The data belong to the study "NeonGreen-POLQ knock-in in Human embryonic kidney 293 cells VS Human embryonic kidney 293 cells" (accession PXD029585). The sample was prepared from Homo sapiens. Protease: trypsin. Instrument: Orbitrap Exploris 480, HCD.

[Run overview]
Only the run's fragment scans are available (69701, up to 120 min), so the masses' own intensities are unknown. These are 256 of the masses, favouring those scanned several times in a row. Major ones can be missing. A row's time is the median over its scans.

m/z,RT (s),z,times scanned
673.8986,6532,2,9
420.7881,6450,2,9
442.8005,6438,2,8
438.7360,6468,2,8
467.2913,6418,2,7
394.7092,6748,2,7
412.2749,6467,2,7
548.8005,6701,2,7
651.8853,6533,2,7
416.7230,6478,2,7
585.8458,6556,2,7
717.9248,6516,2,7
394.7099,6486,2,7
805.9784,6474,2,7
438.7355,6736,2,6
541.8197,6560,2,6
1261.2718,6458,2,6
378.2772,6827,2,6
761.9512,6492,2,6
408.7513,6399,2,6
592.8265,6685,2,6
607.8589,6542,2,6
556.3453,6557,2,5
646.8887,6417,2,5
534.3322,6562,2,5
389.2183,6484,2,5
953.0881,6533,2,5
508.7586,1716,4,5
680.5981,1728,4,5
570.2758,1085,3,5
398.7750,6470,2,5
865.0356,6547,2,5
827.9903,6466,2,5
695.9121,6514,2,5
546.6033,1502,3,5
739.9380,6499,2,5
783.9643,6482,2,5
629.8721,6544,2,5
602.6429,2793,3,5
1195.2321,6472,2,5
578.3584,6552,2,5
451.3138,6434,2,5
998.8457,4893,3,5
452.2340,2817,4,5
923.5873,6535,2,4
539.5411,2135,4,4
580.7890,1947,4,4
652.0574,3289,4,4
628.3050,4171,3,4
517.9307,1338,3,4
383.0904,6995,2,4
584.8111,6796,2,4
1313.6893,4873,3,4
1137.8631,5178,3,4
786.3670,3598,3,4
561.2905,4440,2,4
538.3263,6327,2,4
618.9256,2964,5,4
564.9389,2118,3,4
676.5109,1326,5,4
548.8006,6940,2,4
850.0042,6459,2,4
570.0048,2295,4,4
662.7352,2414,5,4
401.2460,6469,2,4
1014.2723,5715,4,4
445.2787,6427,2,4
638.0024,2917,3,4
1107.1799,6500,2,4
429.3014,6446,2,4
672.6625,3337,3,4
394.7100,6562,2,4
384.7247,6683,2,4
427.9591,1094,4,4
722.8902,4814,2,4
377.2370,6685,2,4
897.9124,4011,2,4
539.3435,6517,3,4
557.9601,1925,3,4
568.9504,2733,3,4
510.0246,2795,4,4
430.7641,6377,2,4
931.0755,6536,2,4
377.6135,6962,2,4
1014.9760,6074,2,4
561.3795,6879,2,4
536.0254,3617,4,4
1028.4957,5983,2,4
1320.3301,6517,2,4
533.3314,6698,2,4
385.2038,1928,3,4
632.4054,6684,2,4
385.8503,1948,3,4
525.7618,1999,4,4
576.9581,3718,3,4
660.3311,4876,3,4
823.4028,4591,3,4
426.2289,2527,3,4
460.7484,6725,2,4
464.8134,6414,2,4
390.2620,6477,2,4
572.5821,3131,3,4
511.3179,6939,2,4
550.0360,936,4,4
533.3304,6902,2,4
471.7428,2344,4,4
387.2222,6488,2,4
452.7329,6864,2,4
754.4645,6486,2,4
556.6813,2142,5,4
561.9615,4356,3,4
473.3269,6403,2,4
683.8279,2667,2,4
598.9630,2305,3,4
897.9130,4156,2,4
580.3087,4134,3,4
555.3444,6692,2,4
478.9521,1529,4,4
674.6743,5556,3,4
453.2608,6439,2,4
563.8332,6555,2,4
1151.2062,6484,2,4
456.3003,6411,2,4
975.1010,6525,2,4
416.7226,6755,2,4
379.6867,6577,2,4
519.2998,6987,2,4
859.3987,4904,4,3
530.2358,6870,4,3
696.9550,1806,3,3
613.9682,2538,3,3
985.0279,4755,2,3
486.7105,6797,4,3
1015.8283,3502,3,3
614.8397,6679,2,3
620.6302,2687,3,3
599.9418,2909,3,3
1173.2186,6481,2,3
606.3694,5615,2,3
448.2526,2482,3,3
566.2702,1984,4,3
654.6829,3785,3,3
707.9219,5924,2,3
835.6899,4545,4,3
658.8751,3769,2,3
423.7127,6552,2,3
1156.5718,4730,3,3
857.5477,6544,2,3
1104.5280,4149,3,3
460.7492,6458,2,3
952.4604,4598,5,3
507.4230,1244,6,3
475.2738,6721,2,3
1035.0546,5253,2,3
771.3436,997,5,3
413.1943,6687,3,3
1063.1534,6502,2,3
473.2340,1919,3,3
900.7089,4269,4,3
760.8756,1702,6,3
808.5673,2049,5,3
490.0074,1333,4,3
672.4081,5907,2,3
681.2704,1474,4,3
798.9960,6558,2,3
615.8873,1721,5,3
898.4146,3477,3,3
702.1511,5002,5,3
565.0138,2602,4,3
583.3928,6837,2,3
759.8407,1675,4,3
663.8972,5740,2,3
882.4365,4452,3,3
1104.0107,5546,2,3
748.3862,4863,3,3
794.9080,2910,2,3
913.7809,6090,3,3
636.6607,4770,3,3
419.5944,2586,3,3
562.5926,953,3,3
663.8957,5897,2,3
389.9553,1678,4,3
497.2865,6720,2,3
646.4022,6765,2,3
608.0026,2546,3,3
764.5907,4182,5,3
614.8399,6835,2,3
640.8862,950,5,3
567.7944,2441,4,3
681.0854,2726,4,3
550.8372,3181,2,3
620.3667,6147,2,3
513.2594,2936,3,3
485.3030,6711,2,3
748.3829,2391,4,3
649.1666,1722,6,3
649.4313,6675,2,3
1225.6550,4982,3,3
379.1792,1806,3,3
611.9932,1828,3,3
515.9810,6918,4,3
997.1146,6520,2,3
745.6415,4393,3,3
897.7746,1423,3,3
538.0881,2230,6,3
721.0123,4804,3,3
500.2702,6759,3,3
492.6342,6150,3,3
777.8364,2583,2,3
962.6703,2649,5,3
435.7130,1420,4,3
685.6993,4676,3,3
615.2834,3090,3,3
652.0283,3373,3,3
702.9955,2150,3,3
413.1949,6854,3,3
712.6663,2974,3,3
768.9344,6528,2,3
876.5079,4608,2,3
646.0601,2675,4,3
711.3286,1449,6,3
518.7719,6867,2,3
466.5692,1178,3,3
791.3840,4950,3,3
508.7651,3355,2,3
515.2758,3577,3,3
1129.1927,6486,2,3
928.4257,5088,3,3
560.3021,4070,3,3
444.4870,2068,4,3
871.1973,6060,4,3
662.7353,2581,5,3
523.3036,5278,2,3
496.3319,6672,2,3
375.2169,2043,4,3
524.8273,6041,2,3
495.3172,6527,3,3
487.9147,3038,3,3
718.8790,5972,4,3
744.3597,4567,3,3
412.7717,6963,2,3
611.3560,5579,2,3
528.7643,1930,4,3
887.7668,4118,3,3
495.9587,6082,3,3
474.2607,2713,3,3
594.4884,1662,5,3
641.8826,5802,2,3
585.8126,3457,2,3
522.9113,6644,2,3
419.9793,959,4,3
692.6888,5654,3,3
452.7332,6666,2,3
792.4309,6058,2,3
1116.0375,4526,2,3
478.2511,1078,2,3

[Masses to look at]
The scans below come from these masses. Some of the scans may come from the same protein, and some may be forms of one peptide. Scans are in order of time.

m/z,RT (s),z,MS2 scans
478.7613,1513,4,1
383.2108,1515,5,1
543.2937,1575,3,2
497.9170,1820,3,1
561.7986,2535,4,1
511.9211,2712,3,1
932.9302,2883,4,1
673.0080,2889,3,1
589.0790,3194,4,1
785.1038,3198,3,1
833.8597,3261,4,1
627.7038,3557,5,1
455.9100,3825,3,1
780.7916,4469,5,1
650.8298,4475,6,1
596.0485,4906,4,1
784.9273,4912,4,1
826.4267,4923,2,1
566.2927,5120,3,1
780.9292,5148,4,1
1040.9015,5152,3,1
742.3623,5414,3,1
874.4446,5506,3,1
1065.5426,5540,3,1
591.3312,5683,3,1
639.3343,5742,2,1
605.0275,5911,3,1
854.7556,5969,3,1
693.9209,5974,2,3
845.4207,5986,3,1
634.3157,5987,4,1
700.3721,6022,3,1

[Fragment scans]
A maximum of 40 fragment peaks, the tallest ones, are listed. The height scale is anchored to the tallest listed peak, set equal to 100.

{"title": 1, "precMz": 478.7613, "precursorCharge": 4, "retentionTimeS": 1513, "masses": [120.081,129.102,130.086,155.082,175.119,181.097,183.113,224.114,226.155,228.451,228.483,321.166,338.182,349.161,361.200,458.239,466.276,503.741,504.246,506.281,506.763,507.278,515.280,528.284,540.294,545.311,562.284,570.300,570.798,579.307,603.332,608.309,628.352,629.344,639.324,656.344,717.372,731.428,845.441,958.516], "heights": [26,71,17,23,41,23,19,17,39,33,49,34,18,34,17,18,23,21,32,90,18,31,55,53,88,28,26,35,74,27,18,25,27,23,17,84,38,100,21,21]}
Best candidate: QRVSGQVQALQNHYRK
Estimated probability: 99%
Source protein: DNA-directed RNA polymerase, mitochondrial (POLRMT, O00411)
Peaks accounted for:
* 129.10 = y1-H2O
* 130.09 = y1-NH3
* 466.28 = y3
* 506.76 = y8-NH3++
* 515.28 = y8++
* 528.28 = b5
* 570.80 = y9-NH3++
* 579.31 = y9++
* 603.33 = y4
* 628.35 = a6
* 639.32 = b6-NH3
* 656.34 = b6
* 717.37 = y5
* 845.44 = y6
* 958.52 = y7

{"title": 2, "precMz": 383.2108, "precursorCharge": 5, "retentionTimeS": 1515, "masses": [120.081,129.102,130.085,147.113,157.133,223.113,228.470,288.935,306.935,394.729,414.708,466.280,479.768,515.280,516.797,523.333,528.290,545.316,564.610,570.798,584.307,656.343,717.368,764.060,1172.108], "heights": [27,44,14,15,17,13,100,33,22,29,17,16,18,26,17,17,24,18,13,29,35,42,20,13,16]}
The same neutral mass as scan 1, at another charge and at about the same time. Shared peaks include scan 1's b5, b6, y3, y5 and y8++.
Best candidate: QRVSGQVQALQNHYRK
Estimated probability: 90%
Source protein: DNA-directed RNA polymerase, mitochondrial (POLRMT, O00411)
Peaks accounted for:
* 129.10 = y1-H2O
* 130.09 = y1-NH3
* 147.11 = y1
* 414.71 = y6-NH3++
* 466.28 = y3
* 479.77 = y7++
* 515.28 = y8++
* 528.29 = b5
* 570.80 = y9-NH3++
* 656.34 = b6
* 717.37 = y5

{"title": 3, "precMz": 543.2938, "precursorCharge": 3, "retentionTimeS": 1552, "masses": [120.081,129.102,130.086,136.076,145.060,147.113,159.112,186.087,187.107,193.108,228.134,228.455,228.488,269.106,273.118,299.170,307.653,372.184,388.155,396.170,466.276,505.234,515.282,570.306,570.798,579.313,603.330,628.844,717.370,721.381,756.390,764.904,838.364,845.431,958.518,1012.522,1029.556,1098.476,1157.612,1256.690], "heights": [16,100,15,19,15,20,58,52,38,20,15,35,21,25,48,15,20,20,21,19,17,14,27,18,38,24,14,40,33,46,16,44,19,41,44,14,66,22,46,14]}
Against scan 1, the neutral mass is about 284.16 Da lighter. Shared peaks include scan 1's y3, y4, y5, y6, y7, y8++ and y9++. Shifted by that mass: that scan's b6 to 372.18 (b4 here).
Best candidate: VSGQVQALQNHYRK
Estimated probability: 99%
Source protein: DNA-directed RNA polymerase, mitochondrial (POLRMT, O00411)
Peaks accounted for:
* 129.10 = y1-H2O
* 130.09 = y1-NH3
* 136.08 = immonium Y
* 145.06 = internal-SG
* 147.11 = y1
* 159.11 = a2
* 186.09 = internal-GQ
* 187.11 = b2
* 228.13 = internal-QV
* 273.12 = internal-SGQ
* 299.17 = internal-VQA
* 372.18 = b4
* 466.28 = y3
* 515.28 = y8++
* 570.80 = y9-NH3++
* 579.31 = y9++
* 603.33 = y4
* 628.84 = y10++
* 717.37 = y5
* 721.38 = y12++
* 756.39 = y13-NH3++
* 764.90 = y13++
* 845.43 = y6
* 958.52 = y7
* 1012.52 = y8-NH3
* 1029.56 = y8
* 1157.61 = y9
* 1256.69 = y10

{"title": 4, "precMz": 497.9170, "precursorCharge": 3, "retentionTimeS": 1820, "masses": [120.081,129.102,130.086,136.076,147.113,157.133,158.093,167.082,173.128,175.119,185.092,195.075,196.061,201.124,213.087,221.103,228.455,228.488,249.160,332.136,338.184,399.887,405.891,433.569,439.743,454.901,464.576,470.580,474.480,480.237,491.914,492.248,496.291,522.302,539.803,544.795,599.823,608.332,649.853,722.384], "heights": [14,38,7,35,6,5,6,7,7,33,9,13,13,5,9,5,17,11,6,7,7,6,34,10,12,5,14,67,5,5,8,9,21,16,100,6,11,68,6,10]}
Best candidate: EM[+15.9949]HSLRAEALYR
Estimated probability: 99%
Source protein: DNA-directed RNA polymerase, mitochondrial (POLRMT, O00411)
Peaks accounted for:
* 136.08 = immonium Y
* 158.09 = y1-NH3
* 173.13 = internal-SL-CO
* 175.12 = y1
* 201.12 = internal-SL
* 213.09 = b2-CH4SO
* 338.18 = y2
* 405.89 = y10+++
* 439.74 = y7++
* 454.90 = y11+++
* 491.91 = precursor-H2O+++
* 492.25 = precursor-NH3+++
* 496.29 = y8++
* 522.30 = y4
* 539.80 = y9++
* 599.82 = y10-NH3++
* 608.33 = y10++
* 722.38 = y6

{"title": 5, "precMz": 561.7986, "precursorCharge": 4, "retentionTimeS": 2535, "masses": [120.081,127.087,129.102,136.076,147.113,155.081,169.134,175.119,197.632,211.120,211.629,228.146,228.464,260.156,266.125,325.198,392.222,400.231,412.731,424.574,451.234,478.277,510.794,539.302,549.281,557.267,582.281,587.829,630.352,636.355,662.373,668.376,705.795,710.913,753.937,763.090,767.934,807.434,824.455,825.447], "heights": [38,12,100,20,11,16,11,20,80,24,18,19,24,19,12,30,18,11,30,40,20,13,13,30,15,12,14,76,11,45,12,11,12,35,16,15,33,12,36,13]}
Best candidate: VKQIGGGIQSITYTHNGDISR
Estimated probability: 60%
Source protein: DNA-directed RNA polymerase, mitochondrial (POLRMT, O00411), if the peptide is right
Peaks accounted for:
* 136.08 = immonium Y
* 175.12 = y1
* 582.28 = y10++

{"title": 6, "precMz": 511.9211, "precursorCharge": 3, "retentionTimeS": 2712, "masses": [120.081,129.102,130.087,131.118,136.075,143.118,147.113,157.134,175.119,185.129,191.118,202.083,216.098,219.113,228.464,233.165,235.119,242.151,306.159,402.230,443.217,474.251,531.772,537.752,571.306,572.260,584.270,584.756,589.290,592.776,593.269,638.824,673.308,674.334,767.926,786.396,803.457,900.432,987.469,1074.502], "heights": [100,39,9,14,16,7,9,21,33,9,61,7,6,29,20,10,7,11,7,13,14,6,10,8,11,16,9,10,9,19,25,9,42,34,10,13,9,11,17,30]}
Best candidate: AFIQSSNLTEHMR
Estimated probability: 99%
Source protein: Zinc finger protein 680 (ZNF680, Q8NEM1)
Peaks accounted for:
* 120.08 = immonium F
* 175.12 = y1
* 191.12 = a2
* 202.08 = internal-SN
* 216.10 = internal-QS
* 219.11 = b2
* 242.15 = internal-IQ
* 306.16 = y2
* 443.22 = y3
* 537.75 = y9++
* 572.26 = y4
* 592.78 = y10-H2O++
* 593.27 = y10-NH3++
* 673.31 = y5
* 786.40 = y6
* 900.43 = y7
* 987.47 = y8
* 1074.50 = y9

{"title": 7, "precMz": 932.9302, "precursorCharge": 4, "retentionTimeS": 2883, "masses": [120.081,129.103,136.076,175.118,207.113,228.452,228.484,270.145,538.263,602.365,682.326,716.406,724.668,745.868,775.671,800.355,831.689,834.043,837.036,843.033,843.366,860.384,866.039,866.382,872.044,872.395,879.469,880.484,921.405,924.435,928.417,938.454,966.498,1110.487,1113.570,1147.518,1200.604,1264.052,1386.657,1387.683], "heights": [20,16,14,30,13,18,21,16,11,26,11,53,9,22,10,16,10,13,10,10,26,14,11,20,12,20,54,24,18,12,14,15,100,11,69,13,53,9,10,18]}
Best candidate: SSLNTHQGIHTGEKPYECKECGESFSYNSNLIR
Estimated probability: 90%
Source protein: Zinc finger and SCAN domain-containing protein 2 (ZSCAN2, Q7Z7L9)
Peaks accounted for:
* 120.08 = immonium F
* 136.08 = immonium Y
* 175.12 = y1
* 270.15 = b3-H2O
* 538.26 = b10++
* 602.37 = y5
* 716.41 = y6
* 745.87 = b14++
* 879.47 = y7
* 928.42 = precursor-H2O++++
* 938.45 = b9
* 966.50 = y8
* 1113.57 = y9
* 1200.60 = y10
* 1386.66 = y12

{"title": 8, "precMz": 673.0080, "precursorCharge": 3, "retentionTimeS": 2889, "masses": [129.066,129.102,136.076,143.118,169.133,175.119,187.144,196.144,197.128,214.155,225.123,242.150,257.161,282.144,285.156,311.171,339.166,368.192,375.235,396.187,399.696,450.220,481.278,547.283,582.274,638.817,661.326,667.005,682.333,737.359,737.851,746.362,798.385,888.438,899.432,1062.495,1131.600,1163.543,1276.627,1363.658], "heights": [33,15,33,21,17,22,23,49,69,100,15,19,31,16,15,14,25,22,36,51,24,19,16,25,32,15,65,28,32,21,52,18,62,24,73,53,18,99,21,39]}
Best candidate: QIGGGIQSITYTHNGDISR
Estimated probability: 99%
Source protein: DNA-directed RNA polymerase, mitochondrial (POLRMT, O00411)
Peaks accounted for:
* 136.08 = immonium Y
* 175.12 = y1
* 214.16 = a2
* 225.12 = b2-NH3
* 242.15 = b2
* 282.14 = b3-NH3
* 285.16 = internal-IGGG
* 339.17 = b4-NH3
* 375.24 = y3
* 396.19 = b5-NH3
* 399.70 = y7++
* 450.22 = y8++
* 547.28 = y5
* 582.27 = y10++
* 638.82 = y11++
* 661.33 = y6
* 667.01 = precursor-H2O+++
* 682.33 = y12++
* 737.36 = y13-H2O++
* 737.85 = y13-NH3++
* 746.36 = y13++
* 798.39 = y7
* 888.44 = y17++
* 899.43 = y8
* 1062.50 = y9
* 1163.54 = y10
* 1276.63 = y11
* 1363.66 = y12

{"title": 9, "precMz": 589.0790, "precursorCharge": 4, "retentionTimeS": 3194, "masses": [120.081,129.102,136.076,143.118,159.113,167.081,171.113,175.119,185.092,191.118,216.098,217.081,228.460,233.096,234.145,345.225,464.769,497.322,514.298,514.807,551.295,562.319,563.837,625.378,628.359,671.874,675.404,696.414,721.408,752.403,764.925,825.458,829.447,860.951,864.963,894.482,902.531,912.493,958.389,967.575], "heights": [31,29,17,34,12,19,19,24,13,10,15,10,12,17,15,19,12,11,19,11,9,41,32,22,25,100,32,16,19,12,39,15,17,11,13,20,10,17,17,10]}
Best candidate: VRQLQAESVSEVVVNRVDVAR
Estimated probability: 99%
Source protein: DNA-directed RNA polymerase, mitochondrial (POLRMT, O00411)
Peaks accounted for:
* 120.08 = b2-NH3++
* 143.12 = internal-VA-CO
* 171.11 = internal-VA
* 175.12 = y1
* 217.08 = internal-ES
* 345.23 = y3
* 464.77 = y8++
* 497.32 = b4
* 563.84 = y10++
* 625.38 = b5
* 628.36 = y11++
* 671.87 = y12++
* 696.41 = b6
* 721.41 = y13++
* 764.93 = y14++
* 825.46 = b7
* 829.45 = y15++
* 864.96 = y16++
* 894.48 = b8-H2O
* 912.49 = b8

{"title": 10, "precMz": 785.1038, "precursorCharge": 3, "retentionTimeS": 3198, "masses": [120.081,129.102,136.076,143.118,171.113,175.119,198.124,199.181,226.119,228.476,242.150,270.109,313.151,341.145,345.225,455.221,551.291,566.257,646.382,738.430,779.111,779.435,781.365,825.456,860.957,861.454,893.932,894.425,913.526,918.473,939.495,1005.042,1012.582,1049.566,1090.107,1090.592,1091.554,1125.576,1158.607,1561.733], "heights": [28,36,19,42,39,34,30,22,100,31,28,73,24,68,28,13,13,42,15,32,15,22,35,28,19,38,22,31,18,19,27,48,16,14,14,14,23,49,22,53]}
Same neutral mass as scan 9, in a different charge state and at about the same time. Recurring here: scan 9's b7, y1 and y3.
Best candidate: VRQLQAESVSEVVVNRVDVAR
Estimated probability: 60%
Source protein: DNA-directed RNA polymerase, mitochondrial (POLRMT, O00411), if the peptide is right
Peaks accounted for:
* 120.08 = b2-NH3++
* 175.12 = y1
* 345.23 = y3
* 779.44 = precursor-NH3+++
* 825.46 = b7
* 1005.04 = b18++
* 1049.57 = y19++

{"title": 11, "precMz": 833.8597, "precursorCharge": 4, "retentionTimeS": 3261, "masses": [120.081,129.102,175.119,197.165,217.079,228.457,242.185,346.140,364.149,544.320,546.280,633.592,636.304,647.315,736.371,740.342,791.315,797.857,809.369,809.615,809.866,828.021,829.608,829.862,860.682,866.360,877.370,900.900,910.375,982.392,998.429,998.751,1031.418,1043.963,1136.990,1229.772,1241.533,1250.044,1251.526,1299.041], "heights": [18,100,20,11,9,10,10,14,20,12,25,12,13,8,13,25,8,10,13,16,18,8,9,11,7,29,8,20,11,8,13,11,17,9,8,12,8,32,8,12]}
Best candidate: KIFSEMPEGESAQHS[+79.9663]DGESDFERDAGIQR
Estimated probability: 85%
Lower-ranked matches: KIFSEMPEGES[+79.9663]AQHSDGESDFERDAGIQR, probability 5%
The fragments leave the site open.
Source protein: Zinc finger and SCAN domain-containing protein 2 (ZSCAN2, Q7Z7L9)
Peaks accounted for (top candidate):
* 120.08 = immonium F
* 175.12 = y1
* 242.19 = b2
* 346.14 = internal-FSE-H2O
* 364.15 = internal-FSE
* 544.32 = y5
* 546.28 = y9++
* 633.59 = y16+++
* 647.32 = y11++
* 736.37 = b6
* 740.34 = y13++
* 797.86 = y14++
* 809.37 = precursor-H3PO4++++
* 809.62 = precursor-H3PO4++++ iso1
* 809.87 = precursor-H3PO4++++ iso2
* 829.61 = precursor-NH3++++
* 829.86 = precursor-NH3++++ iso1
* 866.36 = y23+++
* 900.90 = y16-H3PO4++
* 1043.96 = y19-H3PO4++
* 1136.99 = y21-H3PO4++
* 1250.04 = y23-H3PO4++
* 1299.04 = y23++

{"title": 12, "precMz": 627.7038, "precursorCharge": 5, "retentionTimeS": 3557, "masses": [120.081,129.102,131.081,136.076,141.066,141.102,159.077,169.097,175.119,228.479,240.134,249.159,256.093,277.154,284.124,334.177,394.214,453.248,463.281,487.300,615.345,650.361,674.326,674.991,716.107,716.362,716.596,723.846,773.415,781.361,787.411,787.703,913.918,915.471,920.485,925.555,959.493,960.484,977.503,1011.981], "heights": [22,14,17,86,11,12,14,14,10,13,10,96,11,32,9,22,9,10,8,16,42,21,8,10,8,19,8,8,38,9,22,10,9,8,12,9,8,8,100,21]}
Best candidate: ASDPAAYVSHLPVHQDGSCNGLQHYAALGR
Estimated probability: 90%
Source protein: DNA-directed RNA polymerase, mitochondrial (POLRMT, O00411)
Peaks accounted for:
* 131.08 = a2
* 136.08 = immonium Y
* 141.07 = b2-H2O
* 159.08 = b2
* 175.12 = y1
* 240.13 = internal-PAA
* 256.09 = b3-H2O
* 284.12 = internal-DPA
* 334.18 = internal-AYV
* 394.21 = y7++
* 487.30 = y5
* 650.36 = y6
* 674.99 = y19+++
* 723.85 = y14++
* 781.36 = y15++
* 787.41 = y7
* 913.92 = y17++
* 915.47 = y8
* 1011.98 = y19++

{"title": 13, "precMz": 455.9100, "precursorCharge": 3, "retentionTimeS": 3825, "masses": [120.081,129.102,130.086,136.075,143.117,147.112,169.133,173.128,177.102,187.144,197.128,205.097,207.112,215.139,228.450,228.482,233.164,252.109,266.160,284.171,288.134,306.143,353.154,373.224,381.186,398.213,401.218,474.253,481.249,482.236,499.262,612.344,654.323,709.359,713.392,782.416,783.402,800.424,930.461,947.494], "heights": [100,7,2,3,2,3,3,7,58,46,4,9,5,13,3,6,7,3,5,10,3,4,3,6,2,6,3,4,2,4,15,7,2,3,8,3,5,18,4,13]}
Best candidate: GFTLFSTLTNHK
Estimated probability: 99%
Source protein: Zinc finger protein 680 (ZNF680, Q8NEM1)
Peaks accounted for:
* 120.08 = immonium F
* 129.10 = y1-H2O
* 130.09 = y1-NH3
* 147.11 = y1
* 177.10 = a2
* 187.14 = internal-TL-CO
* 197.13 = internal-TL-H2O
* 205.10 = b2
* 215.14 = internal-TL
* 252.11 = internal-NH
* 266.16 = y2-H2O
* 284.17 = y2
* 288.13 = b3-H2O
* 306.14 = b3
* 353.15 = internal-TNH
* 381.19 = y3-NH3
* 398.21 = y3
* 401.22 = b4-H2O
* 474.25 = y8++
* 481.25 = y4-H2O
* 482.24 = y4-NH3
* 499.26 = y4
* 612.34 = y5
* 713.39 = y6
* 782.42 = y7-H2O
* 783.40 = y7-NH3
* 800.42 = y7
* 930.46 = y8-NH3
* 947.49 = y8

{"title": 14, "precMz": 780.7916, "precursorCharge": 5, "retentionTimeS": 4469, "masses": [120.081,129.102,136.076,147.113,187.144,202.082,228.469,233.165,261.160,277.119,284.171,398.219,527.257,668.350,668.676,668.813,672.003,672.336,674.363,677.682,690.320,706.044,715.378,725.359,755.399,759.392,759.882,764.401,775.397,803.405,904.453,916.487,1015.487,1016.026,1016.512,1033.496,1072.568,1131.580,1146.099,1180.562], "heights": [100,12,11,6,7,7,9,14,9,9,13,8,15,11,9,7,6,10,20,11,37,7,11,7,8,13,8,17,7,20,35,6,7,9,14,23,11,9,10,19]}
Best candidate: FLHENQLTHTDLKPENILFVNSEFETLYNEHK
Estimated probability: 90%
Source protein: Dual specificity protein kinase CLK3 (CLK3, P49761)
Peaks accounted for:
* 120.08 = immonium F
* 129.10 = y1-H2O
* 136.08 = immonium Y
* 147.11 = y1
* 202.08 = internal-NS
* 233.17 = a2
* 261.16 = b2
* 277.12 = internal-EF
* 284.17 = y2
* 398.22 = b3
* 527.26 = b4
* 668.81 = b11++
* 677.68 = b17+++
* 690.32 = y5
* 715.38 = b18+++
* 725.36 = b12++
* 764.40 = b19+++
* 803.41 = y6
* 904.45 = y7
* 1015.49 = y8-H2O
* 1016.03 = b17++
* 1033.50 = y8
* 1072.57 = b18++
* 1146.10 = b19++
* 1180.56 = y9

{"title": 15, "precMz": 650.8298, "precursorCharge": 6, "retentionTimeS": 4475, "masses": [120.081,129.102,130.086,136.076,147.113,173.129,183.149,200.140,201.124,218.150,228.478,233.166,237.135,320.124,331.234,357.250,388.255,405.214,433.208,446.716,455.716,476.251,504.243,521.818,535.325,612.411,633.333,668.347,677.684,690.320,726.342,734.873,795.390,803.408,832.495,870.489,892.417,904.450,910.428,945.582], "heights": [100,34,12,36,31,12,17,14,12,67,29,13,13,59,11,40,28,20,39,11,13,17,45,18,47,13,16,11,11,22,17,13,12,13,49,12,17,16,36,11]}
Same neutral mass as scan 14, in a different charge state and at about the same time. Recurring here: scan 14's b17+++, y1, y5, y6 and y7.
Best candidate: FLHENQLTHTDLKPENILFVNSEFETLYNEHK
Estimated probability: 60%
Source protein: Dual specificity protein kinase CLK3 (CLK3, P49761), if the peptide is right
Peaks accounted for:
* 120.08 = immonium F
* 129.10 = y1-H2O
* 130.09 = y1-NH3
* 136.08 = immonium Y
* 147.11 = y1
* 233.17 = a2
* 433.21 = b7-NH3++
* 677.68 = b17+++
* 690.32 = y5
* 803.41 = y6
* 904.45 = y7
Another precursor seems to contribute: DPEDRIPSPLGYAAIPIK, charge 3, m/z 651.36; its peaks: y3 357.25, y6 612.41, b6 726.34, y8 832.50, b8 910.43, y9 945.58

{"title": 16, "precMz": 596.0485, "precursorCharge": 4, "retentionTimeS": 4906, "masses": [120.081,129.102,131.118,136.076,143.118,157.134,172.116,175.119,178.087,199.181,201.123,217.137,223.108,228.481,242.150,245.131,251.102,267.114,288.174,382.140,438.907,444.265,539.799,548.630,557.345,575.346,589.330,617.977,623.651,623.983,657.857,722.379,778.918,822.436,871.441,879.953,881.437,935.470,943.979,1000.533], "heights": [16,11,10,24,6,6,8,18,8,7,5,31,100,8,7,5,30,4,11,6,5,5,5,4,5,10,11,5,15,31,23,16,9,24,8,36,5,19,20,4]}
Best candidate: SYMLQDSLEHVQLFDLMRR
Estimated probability: 99%
Source protein: Dual specificity protein kinase CLK3 (CLK3, P49761)
Peaks accounted for:
* 120.08 = immonium F
* 136.08 = immonium Y
* 175.12 = y1
* 201.12 = internal-SL
* 217.14 = internal-ML-CO
* 223.11 = a2
* 242.15 = internal-LQ
* 245.13 = internal-ML
* 251.10 = b2
* 288.17 = y4++
* 382.14 = b3
* 438.91 = y10+++
* 539.80 = y8++
* 548.63 = y13+++
* 575.35 = y4
* 589.33 = y9++
* 657.86 = y10++
* 722.38 = y11++
* 778.92 = y12++
* 822.44 = y13++
* 871.44 = y14-NH3++
* 879.95 = y14++
* 935.47 = y15-NH3++
* 943.98 = y15++
* 1000.53 = y16++

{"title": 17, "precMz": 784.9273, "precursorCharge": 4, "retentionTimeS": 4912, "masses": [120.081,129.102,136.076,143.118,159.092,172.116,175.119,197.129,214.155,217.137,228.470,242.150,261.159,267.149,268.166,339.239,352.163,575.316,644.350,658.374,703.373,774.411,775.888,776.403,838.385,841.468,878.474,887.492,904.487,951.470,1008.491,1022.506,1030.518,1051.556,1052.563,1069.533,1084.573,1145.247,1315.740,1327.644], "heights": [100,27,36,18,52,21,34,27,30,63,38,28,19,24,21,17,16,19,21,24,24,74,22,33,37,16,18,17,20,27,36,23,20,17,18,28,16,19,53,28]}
Best candidate: LISHM[+15.9949]GSVVEWVTPLGVPVIQPYRLDSK
Estimated probability: 60%
Source protein: DNA-directed RNA polymerase, mitochondrial (POLRMT, O00411), if the peptide is right
Peaks accounted for:
* 129.10 = y1-H2O
* 136.08 = immonium Y
* 159.09 = immonium W
* 658.37 = y11++
* 878.47 = y7
* 1069.53 = b10
* 1315.74 = y11

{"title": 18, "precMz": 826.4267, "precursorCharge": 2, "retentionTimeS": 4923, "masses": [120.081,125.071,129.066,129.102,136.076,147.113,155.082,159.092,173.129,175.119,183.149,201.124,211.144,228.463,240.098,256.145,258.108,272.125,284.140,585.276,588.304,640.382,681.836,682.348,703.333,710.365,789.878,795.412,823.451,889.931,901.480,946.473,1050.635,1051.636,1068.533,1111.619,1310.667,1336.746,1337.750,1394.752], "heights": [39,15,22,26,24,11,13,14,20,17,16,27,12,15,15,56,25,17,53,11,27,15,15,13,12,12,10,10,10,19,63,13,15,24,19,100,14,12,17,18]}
Best candidate: EQPWPLPVQMELGK
Estimated probability: 90%
Source protein: DNA-directed RNA polymerase, mitochondrial (POLRMT, O00411)
Peaks accounted for:
* 129.10 = y1-H2O
* 147.11 = y1
* 159.09 = immonium W
* 240.10 = b2-H2O
* 258.11 = b2
* 901.48 = y8
* 1111.62 = y10
* 1394.75 = y12

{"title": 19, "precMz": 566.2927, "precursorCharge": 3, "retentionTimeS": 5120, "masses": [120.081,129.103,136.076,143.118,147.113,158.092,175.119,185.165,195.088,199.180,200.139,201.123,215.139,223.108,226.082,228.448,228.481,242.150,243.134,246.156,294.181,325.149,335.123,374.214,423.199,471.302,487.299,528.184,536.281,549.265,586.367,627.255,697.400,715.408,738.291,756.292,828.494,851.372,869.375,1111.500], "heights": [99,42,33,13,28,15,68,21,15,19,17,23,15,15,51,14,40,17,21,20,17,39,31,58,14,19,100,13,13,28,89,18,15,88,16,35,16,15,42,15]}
Best candidate: DW[+31.9898]GHVELLEVLQAR
Estimated probability: 85%
Source protein: DNA-directed RNA polymerase, mitochondrial (POLRMT, O00411)
Peaks accounted for:
* 158.09 = y1-NH3
* 175.12 = y1
* 195.09 = internal-GH
* 215.14 = internal-EL-CO
* 242.15 = internal-LQ
* 243.13 = internal-EL
* 246.16 = y2
* 374.21 = y3
* 423.20 = internal-GHVE
* 487.30 = y4
* 528.18 = b4
* 586.37 = y5
* 627.26 = b5
* 697.40 = y6-H2O
* 715.41 = y6
* 738.29 = b6-H2O
* 756.29 = b6
* 828.49 = y7
* 851.37 = b7-H2O
* 869.38 = b7
* 1111.50 = b9

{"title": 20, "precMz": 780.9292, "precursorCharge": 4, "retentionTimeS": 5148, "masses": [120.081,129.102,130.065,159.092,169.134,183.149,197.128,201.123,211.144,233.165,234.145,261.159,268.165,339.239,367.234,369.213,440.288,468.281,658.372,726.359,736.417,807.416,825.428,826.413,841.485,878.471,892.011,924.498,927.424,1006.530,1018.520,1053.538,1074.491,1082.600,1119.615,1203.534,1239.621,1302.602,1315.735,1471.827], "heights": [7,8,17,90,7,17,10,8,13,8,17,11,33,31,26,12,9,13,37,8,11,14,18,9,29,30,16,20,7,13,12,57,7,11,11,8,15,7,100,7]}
Best candidate: LISHMGSVVEWVTPLGVPVIQPYRLDSK
Estimated probability: 90%
Source protein: DNA-directed RNA polymerase, mitochondrial (POLRMT, O00411)
Peaks accounted for:
* 129.10 = y1-H2O
* 159.09 = immonium W
* 169.13 = internal-VP-CO
* 183.15 = internal-PL-CO
* 197.13 = internal-VP
* 201.12 = internal-IS
* 211.14 = internal-PL
* 234.15 = y2
* 268.17 = internal-PLG
* 367.23 = internal-PLGV
* 369.21 = internal-TPLG
* 658.37 = y11++
* 726.36 = b7
* 736.42 = y13++
* 807.42 = b8-H2O
* 825.43 = b8
* 841.49 = y15++
* 878.47 = y7
* 892.01 = y16++
* 924.50 = b9
* 1006.53 = y8
* 1053.54 = b10
* 1119.62 = y9
* 1239.62 = b11
* 1315.74 = y11
* 1471.83 = y13

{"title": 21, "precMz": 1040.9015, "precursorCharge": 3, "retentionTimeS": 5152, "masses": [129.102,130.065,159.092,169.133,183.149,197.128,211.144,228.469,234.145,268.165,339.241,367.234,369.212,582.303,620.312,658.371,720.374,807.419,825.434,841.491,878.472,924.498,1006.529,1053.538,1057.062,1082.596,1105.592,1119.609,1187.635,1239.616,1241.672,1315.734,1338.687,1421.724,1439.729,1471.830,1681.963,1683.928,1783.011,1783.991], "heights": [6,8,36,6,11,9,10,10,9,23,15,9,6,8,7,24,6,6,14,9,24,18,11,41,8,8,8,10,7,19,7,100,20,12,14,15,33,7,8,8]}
Same neutral mass as scan 20, at another charge and at about the same time. Recurring here: that scan's y2, y7, y8, y9, y11, y11++, y13 and y15++.
Best candidate: LISHMGSVVEWVTPLGVPVIQPYRLDSK
Estimated probability: 99%
Source protein: DNA-directed RNA polymerase, mitochondrial (POLRMT, O00411)
Peaks accounted for:
* 129.10 = y1-H2O
* 159.09 = immonium W
* 169.13 = internal-VP-CO
* 183.15 = internal-PL-CO
* 197.13 = internal-VP
* 211.14 = internal-PL
* 234.15 = y2
* 268.17 = internal-PLG
* 367.23 = internal-PLGV
* 369.21 = internal-TPLG
* 582.30 = b5
* 620.31 = b11++
* 658.37 = y11++
* 720.37 = b13++
* 807.42 = b8-H2O
* 825.43 = b8
* 841.49 = y15++
* 878.47 = y7
* 924.50 = b9
* 1006.53 = y8
* 1053.54 = b10
* 1119.61 = y9
* 1239.62 = b11
* 1241.67 = y22++
* 1315.73 = y11
* 1338.69 = b12
* 1421.72 = b13-H2O
* 1439.73 = b13
* 1471.83 = y13
* 1681.96 = y15
* 1783.01 = y16

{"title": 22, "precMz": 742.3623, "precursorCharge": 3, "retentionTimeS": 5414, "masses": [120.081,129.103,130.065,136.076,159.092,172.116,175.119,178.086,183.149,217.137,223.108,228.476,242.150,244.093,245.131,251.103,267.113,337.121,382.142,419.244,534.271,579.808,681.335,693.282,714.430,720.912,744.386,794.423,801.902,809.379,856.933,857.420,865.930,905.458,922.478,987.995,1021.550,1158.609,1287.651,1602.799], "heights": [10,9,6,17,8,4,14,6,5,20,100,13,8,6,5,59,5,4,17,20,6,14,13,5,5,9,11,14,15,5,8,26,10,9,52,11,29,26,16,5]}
Compared with scan 16, this peptide measures about 156.10 Da lighter. Recurring here: that scan's b2, b3 and y1. Shifted by that mass, divided by the ion's charge: scan 16's y4 to 419.24 (y3 here), y10++ to 579.81 (y9++ here), y13++ to 744.39 (y12++ here), y14++ to 801.90 (y13++ here), y15++ to 865.93 (y14++ here).
Best candidate: SYMLQDSLEHVQLFDLMR
Estimated probability: 99%
Source protein: Dual specificity protein kinase CLK3 (CLK3, P49761)
Peaks accounted for:
* 120.08 = immonium F
* 136.08 = immonium Y
* 175.12 = y1
* 217.14 = internal-ML-CO
* 223.11 = a2
* 242.15 = internal-LQ
* 244.09 = internal-QD
* 245.13 = internal-ML
* 251.10 = b2
* 382.14 = b3
* 419.24 = y3
* 534.27 = y4
* 579.81 = y9++
* 681.34 = y5
* 744.39 = y12++
* 794.42 = y6
* 801.90 = y13++
* 856.93 = y14-H2O++
* 857.42 = y14-NH3++
* 865.93 = y14++
* 905.46 = y7-NH3
* 922.48 = y7
* 988.00 = y16++
* 1021.55 = y8
* 1158.61 = y9
* 1287.65 = y10
* 1602.80 = y13

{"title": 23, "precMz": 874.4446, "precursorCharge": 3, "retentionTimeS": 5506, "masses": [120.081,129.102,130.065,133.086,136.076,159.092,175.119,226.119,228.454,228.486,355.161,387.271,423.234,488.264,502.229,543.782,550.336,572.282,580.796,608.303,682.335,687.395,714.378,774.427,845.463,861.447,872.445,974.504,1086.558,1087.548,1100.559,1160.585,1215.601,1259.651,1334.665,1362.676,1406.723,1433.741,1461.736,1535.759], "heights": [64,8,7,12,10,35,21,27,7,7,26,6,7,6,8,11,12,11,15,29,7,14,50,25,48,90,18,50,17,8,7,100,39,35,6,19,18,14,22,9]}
Best candidate: LRELSDFPQEFVWEASHYLVR
Estimated probability: 99%
Source protein: DNA-directed RNA polymerase, mitochondrial (POLRMT, O00411)
Peaks accounted for:
* 120.08 = immonium F
* 136.08 = immonium Y
* 159.09 = immonium W
* 175.12 = y1
* 226.12 = internal-PQ
* 355.16 = internal-PQE
* 387.27 = y3
* 423.23 = y7++
* 502.23 = internal-FPQE
* 543.78 = b9++
* 550.34 = y4
* 572.28 = y9-NH3++
* 580.80 = y9++
* 608.30 = b10++
* 687.40 = y5
* 714.38 = b6
* 774.43 = y6
* 845.46 = y7
* 861.45 = b7
* 974.50 = y8
* 1086.56 = b9
* 1160.59 = y9
* 1215.60 = b10
* 1259.65 = y10
* 1334.67 = a11
* 1362.68 = b11
* 1406.72 = y11
* 1433.74 = a12
* 1461.74 = b12
* 1535.76 = y12

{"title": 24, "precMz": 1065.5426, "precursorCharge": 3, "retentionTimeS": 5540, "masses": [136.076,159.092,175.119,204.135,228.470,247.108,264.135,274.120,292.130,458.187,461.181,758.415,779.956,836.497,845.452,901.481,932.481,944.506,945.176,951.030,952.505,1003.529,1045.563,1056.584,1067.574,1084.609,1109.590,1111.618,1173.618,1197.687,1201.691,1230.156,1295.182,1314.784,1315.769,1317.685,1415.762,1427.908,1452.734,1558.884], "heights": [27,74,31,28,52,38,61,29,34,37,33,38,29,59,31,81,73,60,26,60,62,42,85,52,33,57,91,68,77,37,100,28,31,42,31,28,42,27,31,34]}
Best candidate: QYWEELGAPEALREQPWPLPVQMELGK
Estimated probability: 90%
Source protein: DNA-directed RNA polymerase, mitochondrial (POLRMT, O00411)
Peaks accounted for:
* 136.08 = immonium Y
* 159.09 = immonium W
* 204.14 = y2
* 264.14 = a2
* 274.12 = b2-H2O
* 292.13 = b2
* 461.18 = b3-NH3
* 901.48 = y8
* 952.51 = y16-NH3++
* 1109.59 = y19++
* 1111.62 = y10
* 1173.62 = y21++
* 1230.16 = y22++

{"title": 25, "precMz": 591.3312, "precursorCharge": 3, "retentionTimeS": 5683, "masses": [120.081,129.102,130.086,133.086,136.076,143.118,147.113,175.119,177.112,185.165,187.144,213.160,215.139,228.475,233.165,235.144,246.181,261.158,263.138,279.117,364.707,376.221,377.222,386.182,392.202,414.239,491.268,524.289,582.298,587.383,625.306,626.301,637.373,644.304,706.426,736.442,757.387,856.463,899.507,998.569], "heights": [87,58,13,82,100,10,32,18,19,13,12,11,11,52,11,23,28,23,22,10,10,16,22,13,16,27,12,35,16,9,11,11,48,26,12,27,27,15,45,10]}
Best candidate: QGAFKELVYVLFMVK
Estimated probability: 99%
Source protein: DNA-directed RNA polymerase, mitochondrial (POLRMT, O00411)
Peaks accounted for:
* 120.08 = immonium F
* 129.10 = y1-H2O
* 130.09 = y1-NH3
* 136.08 = immonium Y
* 147.11 = y1
* 185.17 = internal-LV-CO
* 213.16 = internal-LV
* 233.17 = internal-LF-CO
* 235.14 = internal-VY-CO
* 246.18 = y2
* 261.16 = internal-LF
* 263.14 = internal-VY
* 279.12 = internal-FM
* 376.22 = internal-LVY
* 377.22 = y3
* 386.18 = b4-H2O
* 392.20 = internal-LFM
* 491.27 = internal-VLFM
* 524.29 = y4
* 637.37 = y5
* 644.30 = b6-NH3
* 736.44 = y6
* 757.39 = b7-NH3
* 856.46 = b8-NH3
* 899.51 = y7
* 998.57 = y8

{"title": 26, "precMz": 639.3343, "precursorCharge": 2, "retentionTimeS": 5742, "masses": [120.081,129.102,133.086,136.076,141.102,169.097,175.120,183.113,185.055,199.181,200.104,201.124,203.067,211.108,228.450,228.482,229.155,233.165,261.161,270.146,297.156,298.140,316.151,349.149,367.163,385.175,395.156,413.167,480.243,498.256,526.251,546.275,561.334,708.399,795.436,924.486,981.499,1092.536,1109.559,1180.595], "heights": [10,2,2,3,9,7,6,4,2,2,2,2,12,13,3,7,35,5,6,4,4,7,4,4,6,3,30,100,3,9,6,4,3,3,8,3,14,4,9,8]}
Best candidate: PAQGESFTTLAR
Estimated probability: 90%
Source protein: DNA-directed RNA polymerase, mitochondrial (POLRMT, O00411)
Peaks accounted for:
* 120.08 = immonium F
* 141.10 = a2
* 169.10 = b2
* 175.12 = y1
* 297.16 = b3
* 546.28 = y10-H2O++
* 561.33 = y5
* 708.40 = y6
* 795.44 = y7
* 924.49 = y8
* 981.50 = y9
* 1092.54 = y10-NH3
* 1109.56 = y10
* 1180.60 = y11

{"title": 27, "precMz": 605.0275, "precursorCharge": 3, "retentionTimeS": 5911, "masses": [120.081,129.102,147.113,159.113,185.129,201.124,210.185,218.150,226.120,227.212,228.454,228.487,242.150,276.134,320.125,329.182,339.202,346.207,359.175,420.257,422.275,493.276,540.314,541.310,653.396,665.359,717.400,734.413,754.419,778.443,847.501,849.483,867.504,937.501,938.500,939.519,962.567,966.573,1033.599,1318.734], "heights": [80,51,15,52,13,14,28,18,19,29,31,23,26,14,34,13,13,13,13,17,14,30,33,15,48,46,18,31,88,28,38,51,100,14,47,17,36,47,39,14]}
Best candidate: VNGRVLDLVLQLFQAK
Estimated probability: 99%
Source protein: DNA-directed RNA polymerase, mitochondrial (POLRMT, O00411)
Peaks accounted for:
* 120.08 = immonium F
* 129.10 = y1-H2O
* 147.11 = y1
* 201.12 = y2-NH3
* 218.15 = y2
* 242.15 = internal-LQ
* 276.13 = internal-FQ
* 329.18 = y3-NH3
* 346.21 = y3
* 493.28 = y4
* 717.40 = y6-NH3
* 734.41 = y6
* 754.42 = b7
* 847.50 = y7
* 849.48 = b8-H2O
* 867.50 = b8
* 966.57 = b9
Another precursor seems to contribute: SVKPQILSVFGDIALAIGGEFKK, charge 4, m/z 605.10; its peaks: y3 422.28, b5 540.31, b6 653.40, y6 665.36, y7 778.44, y9 962.57, y10 1033.60, y13 1318.73

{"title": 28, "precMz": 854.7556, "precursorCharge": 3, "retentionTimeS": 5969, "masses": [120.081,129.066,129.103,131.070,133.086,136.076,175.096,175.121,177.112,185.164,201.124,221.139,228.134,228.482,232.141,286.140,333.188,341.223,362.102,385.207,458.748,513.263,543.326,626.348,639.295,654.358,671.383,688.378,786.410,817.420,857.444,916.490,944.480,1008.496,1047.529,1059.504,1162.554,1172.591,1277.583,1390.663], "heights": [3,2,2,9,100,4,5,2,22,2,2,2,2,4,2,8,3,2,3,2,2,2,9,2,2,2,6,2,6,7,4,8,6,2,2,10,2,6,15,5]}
Best candidate: RLAFAEEVMDDILDSADQPLTGR
Estimated probability: 99%
Source protein: DNA-directed RNA polymerase, mitochondrial (POLRMT, O00411)
Peaks accounted for:
* 120.08 = immonium F
* 175.12 = y1
* 232.14 = y2
* 333.19 = y3
* 362.10 = internal-MDD
* 458.75 = b8++
* 543.33 = y5
* 639.30 = b11++
* 654.36 = y6-NH3
* 671.38 = y6
* 688.38 = b6
* 786.41 = y7
* 817.42 = b7
* 857.44 = y8
* 916.49 = b8
* 944.48 = y9
* 1047.53 = b9
* 1059.50 = y10
* 1162.55 = b10
* 1172.59 = y11
* 1277.58 = b11
* 1390.66 = b12

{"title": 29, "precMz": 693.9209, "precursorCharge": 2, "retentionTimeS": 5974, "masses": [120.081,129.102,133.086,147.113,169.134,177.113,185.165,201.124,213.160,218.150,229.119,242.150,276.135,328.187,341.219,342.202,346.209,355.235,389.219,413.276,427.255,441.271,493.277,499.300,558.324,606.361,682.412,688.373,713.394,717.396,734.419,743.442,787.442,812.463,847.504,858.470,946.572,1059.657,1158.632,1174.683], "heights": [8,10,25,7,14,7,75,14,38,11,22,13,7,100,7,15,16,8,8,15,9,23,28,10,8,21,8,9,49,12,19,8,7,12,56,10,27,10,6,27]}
Against scan 27, this peptide measures about 426.23 Da lighter. Shared peaks include scan 27's y1, y2, y3, y4, y6 and y7. Moved by the same mass: that scan's b7 to 328.19 (b3 here), b8 to 441.27 (b4 here).
Best candidate: VLDLVLQLFQAK
Estimated probability: 99%
Source protein: DNA-directed RNA polymerase, mitochondrial (POLRMT, O00411)
Peaks accounted for:
* 120.08 = immonium F
* 129.10 = y1-H2O
* 147.11 = y1
* 185.17 = a2
* 201.12 = y2-NH3
* 213.16 = b2
* 218.15 = y2
* 229.12 = internal-LD
* 242.15 = internal-LQ
* 276.14 = internal-FQ
* 328.19 = b3
* 341.22 = internal-VLQ
* 342.20 = internal-LDL
* 346.21 = y3
* 355.24 = internal-LQL
* 389.22 = internal-QLF
* 413.28 = a4
* 441.27 = b4
* 493.28 = y4
* 606.36 = y5
* 717.40 = y6-NH3
* 734.42 = y6
* 847.50 = y7
* 946.57 = y8
* 1059.66 = y9
* 1174.68 = y10

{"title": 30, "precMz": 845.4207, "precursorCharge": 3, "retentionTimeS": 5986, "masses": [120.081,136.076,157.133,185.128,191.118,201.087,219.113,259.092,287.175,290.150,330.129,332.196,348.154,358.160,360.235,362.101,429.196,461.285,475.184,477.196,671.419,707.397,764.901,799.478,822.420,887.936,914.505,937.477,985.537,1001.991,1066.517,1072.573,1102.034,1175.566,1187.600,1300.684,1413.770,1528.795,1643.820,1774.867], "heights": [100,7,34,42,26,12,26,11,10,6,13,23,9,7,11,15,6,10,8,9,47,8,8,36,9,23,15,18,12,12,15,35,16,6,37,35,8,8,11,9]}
Best candidate: LAFAEEVMDDILDSADQPLTGRK
Estimated probability: 99%
Source protein: DNA-directed RNA polymerase, mitochondrial (POLRMT, O00411)
Peaks accounted for:
* 120.08 = immonium F
* 157.13 = a2
* 185.13 = b2
* 191.12 = internal-AF-CO
* 201.09 = internal-AE
* 219.11 = internal-AF
* 259.09 = internal-EE
* 290.15 = internal-AFA
* 330.13 = internal-AEE
* 332.20 = b3
* 348.15 = internal-FAE
* 358.16 = internal-EEV
* 360.24 = y3
* 362.10 = internal-MDD
* 429.20 = internal-AEEV
* 461.29 = y4
* 475.18 = internal-EVMD
* 477.20 = internal-FAEE
* 671.42 = y6
* 764.90 = y14++
* 799.48 = y7
* 822.42 = y15++
* 887.94 = y16++
* 914.51 = y8
* 937.48 = y17++
* 985.54 = y9
* 1001.99 = y18++
* 1066.52 = y19++
* 1072.57 = y10
* 1102.03 = y20++
* 1175.57 = y21++
* 1187.60 = y11
* 1300.68 = y12
* 1413.77 = y13
* 1528.80 = y14
* 1643.82 = y15
* 1774.87 = y16

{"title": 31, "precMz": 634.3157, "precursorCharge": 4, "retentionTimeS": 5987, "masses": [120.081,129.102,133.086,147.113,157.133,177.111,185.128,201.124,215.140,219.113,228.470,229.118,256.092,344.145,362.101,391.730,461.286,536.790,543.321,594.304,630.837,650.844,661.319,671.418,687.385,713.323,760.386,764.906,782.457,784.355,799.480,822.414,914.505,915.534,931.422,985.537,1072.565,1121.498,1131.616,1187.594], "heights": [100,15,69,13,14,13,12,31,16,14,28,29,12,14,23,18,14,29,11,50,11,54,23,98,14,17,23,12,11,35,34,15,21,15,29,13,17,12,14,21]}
The same neutral mass as scan 30, in a different charge state and at about the same time. The peaks in common include scan 30's y6, y7, y8, y9, y10, y11, y14++ and y15++.
Best candidate: LAFAEEVMDDILDSADQPLTGRK
Estimated probability: 99%
Source protein: DNA-directed RNA polymerase, mitochondrial (POLRMT, O00411)
Peaks accounted for:
* 120.08 = immonium F
* 129.10 = y1-H2O
* 147.11 = y1
* 157.13 = a2
* 185.13 = b2
* 201.12 = internal-EV-CO
* 215.14 = internal-LT
* 219.11 = internal-AF
* 229.12 = internal-EV
* 344.15 = internal-DDI
* 362.10 = internal-MDD
* 391.73 = y7-NH3++
* 461.29 = y4
* 536.79 = y10++
* 594.30 = y11++
* 650.84 = y12++
* 661.32 = b6
* 671.42 = y6
* 760.39 = b7
* 764.91 = y14++
* 782.46 = y7-NH3
* 799.48 = y7
* 822.41 = y15++
* 914.51 = y8
* 985.54 = y9
* 1072.57 = y10
* 1121.50 = b10
* 1187.59 = y11

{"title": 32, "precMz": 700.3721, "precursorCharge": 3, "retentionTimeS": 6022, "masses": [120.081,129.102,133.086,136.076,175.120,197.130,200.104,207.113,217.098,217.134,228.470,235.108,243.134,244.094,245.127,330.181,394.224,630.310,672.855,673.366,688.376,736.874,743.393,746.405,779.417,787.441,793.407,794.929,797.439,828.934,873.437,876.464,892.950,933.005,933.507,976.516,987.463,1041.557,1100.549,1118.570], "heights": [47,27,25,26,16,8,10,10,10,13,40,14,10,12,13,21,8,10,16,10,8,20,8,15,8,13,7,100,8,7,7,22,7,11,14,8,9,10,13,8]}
Best candidate: FSLYPFLCLLDEREVVR
Estimated probability: 90%
Source protein: DNA-directed RNA polymerase, mitochondrial (POLRMT, O00411)
Peaks accounted for:
* 120.08 = immonium F
* 136.08 = immonium Y
* 175.12 = y1
* 207.11 = a2
* 217.10 = b2-H2O
* 217.13 = internal-PF-CO
* 235.11 = b2
* 245.13 = internal-PF
* 330.18 = b3-H2O
* 394.22 = y6++
* 746.41 = y12++
* 787.44 = y6
* 794.93 = y13++
* 876.46 = y14++
* 933.01 = y15++
* 933.51 = y15++ iso1
* 976.52 = y16++

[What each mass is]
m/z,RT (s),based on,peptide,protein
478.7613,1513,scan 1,QRVSGQVQALQNHYRK,POLRMT
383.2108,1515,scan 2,QRVSGQVQALQNHYRK,POLRMT
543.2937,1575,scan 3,VSGQVQALQNHYRK,POLRMT
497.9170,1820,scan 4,EM[+15.9949]HSLRAEALYR,POLRMT
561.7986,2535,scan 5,VKQIGGGIQSITYTHNGDISR (uncertain),"POLRMT, if the peptide is right"
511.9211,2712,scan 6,AFIQSSNLTEHMR,ZNF680
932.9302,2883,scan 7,SSLNTHQGIHTGEKPYECKECGESFSYNSNLIR,ZSCAN2
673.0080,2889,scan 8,QIGGGIQSITYTHNGDISR,POLRMT
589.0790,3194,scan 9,VRQLQAESVSEVVVNRVDVAR,POLRMT
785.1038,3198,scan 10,VRQLQAESVSEVVVNRVDVAR (uncertain),"POLRMT, if the peptide is right"
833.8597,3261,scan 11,KIFSEMPEGESAQHS[+79.9663]DGESDFERDAGIQR (site uncertain),ZSCAN2
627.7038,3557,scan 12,ASDPAAYVSHLPVHQDGSCNGLQHYAALGR,POLRMT
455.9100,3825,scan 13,GFTLFSTLTNHK,ZNF680
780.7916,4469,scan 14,FLHENQLTHTDLKPENILFVNSEFETLYNEHK,CLK3
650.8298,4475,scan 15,FLHENQLTHTDLKPENILFVNSEFETLYNEHK (uncertain),"CLK3, if the peptide is right"
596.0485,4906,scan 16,SYMLQDSLEHVQLFDLMRR,CLK3
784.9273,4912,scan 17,LISHM[+15.9949]GSVVEWVTPLGVPVIQPYRLDSK (uncertain),"POLRMT, if the peptide is right"
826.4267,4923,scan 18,EQPWPLPVQMELGK,POLRMT
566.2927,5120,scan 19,DW[+31.9898]GHVELLEVLQAR,POLRMT
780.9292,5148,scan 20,LISHMGSVVEWVTPLGVPVIQPYRLDSK,POLRMT
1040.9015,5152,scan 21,LISHMGSVVEWVTPLGVPVIQPYRLDSK,POLRMT
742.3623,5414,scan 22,SYMLQDSLEHVQLFDLMR,CLK3
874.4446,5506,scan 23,LRELSDFPQEFVWEASHYLVR,POLRMT
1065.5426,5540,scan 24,QYWEELGAPEALREQPWPLPVQMELGK,POLRMT
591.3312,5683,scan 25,QGAFKELVYVLFMVK,POLRMT
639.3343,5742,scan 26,PAQGESFTTLAR,POLRMT
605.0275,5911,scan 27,VNGRVLDLVLQLFQAK,POLRMT
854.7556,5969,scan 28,RLAFAEEVMDDILDSADQPLTGR,POLRMT
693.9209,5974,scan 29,VLDLVLQLFQAK,POLRMT
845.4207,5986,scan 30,LAFAEEVMDDILDSADQPLTGRK,POLRMT
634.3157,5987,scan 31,LAFAEEVMDDILDSADQPLTGRK,POLRMT
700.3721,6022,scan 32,FSLYPFLCLLDEREVVR,POLRMT

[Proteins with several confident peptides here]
- Scans 1, 2, 3, 4, 8, 9, 12, 18, 19, 20, 21, 23, 24, 25, 26, 27, 28, 29, 30, 31 and 32: 18 peptides of DNA-directed RNA polymerase, mitochondrial (POLRMT, O00411). These scans cover residues 56-90, 274-288, 465-481, 491-502, 517-532, 551-577, 709-724, 771-782, 860-883, 907-936, 1014-1034, 1060-1087 and 1090-1108 of its 1230 residues. Scans 5, 10 and 17 may belong here too.
- Scans 6 and 13: 2 peptides of Zinc finger protein 680 (ZNF680, Q8NEM1). These scans cover residues 386-398 and 442-453 of its 530 residues.
- Scans 7 and 11: 2 peptides of Zinc finger and SCAN domain-containing protein 2 (ZSCAN2, Q7Z7L9). These scans cover residues 158-186 and 347-379 of its 614 residues.
- Scans 14, 16 and 22: 3 peptides of Dual specificity protein kinase CLK3 (CLK3, P49761). These scans cover residues 273-304 and 433-451 of its 490 residues. Scan 15 may belong here too.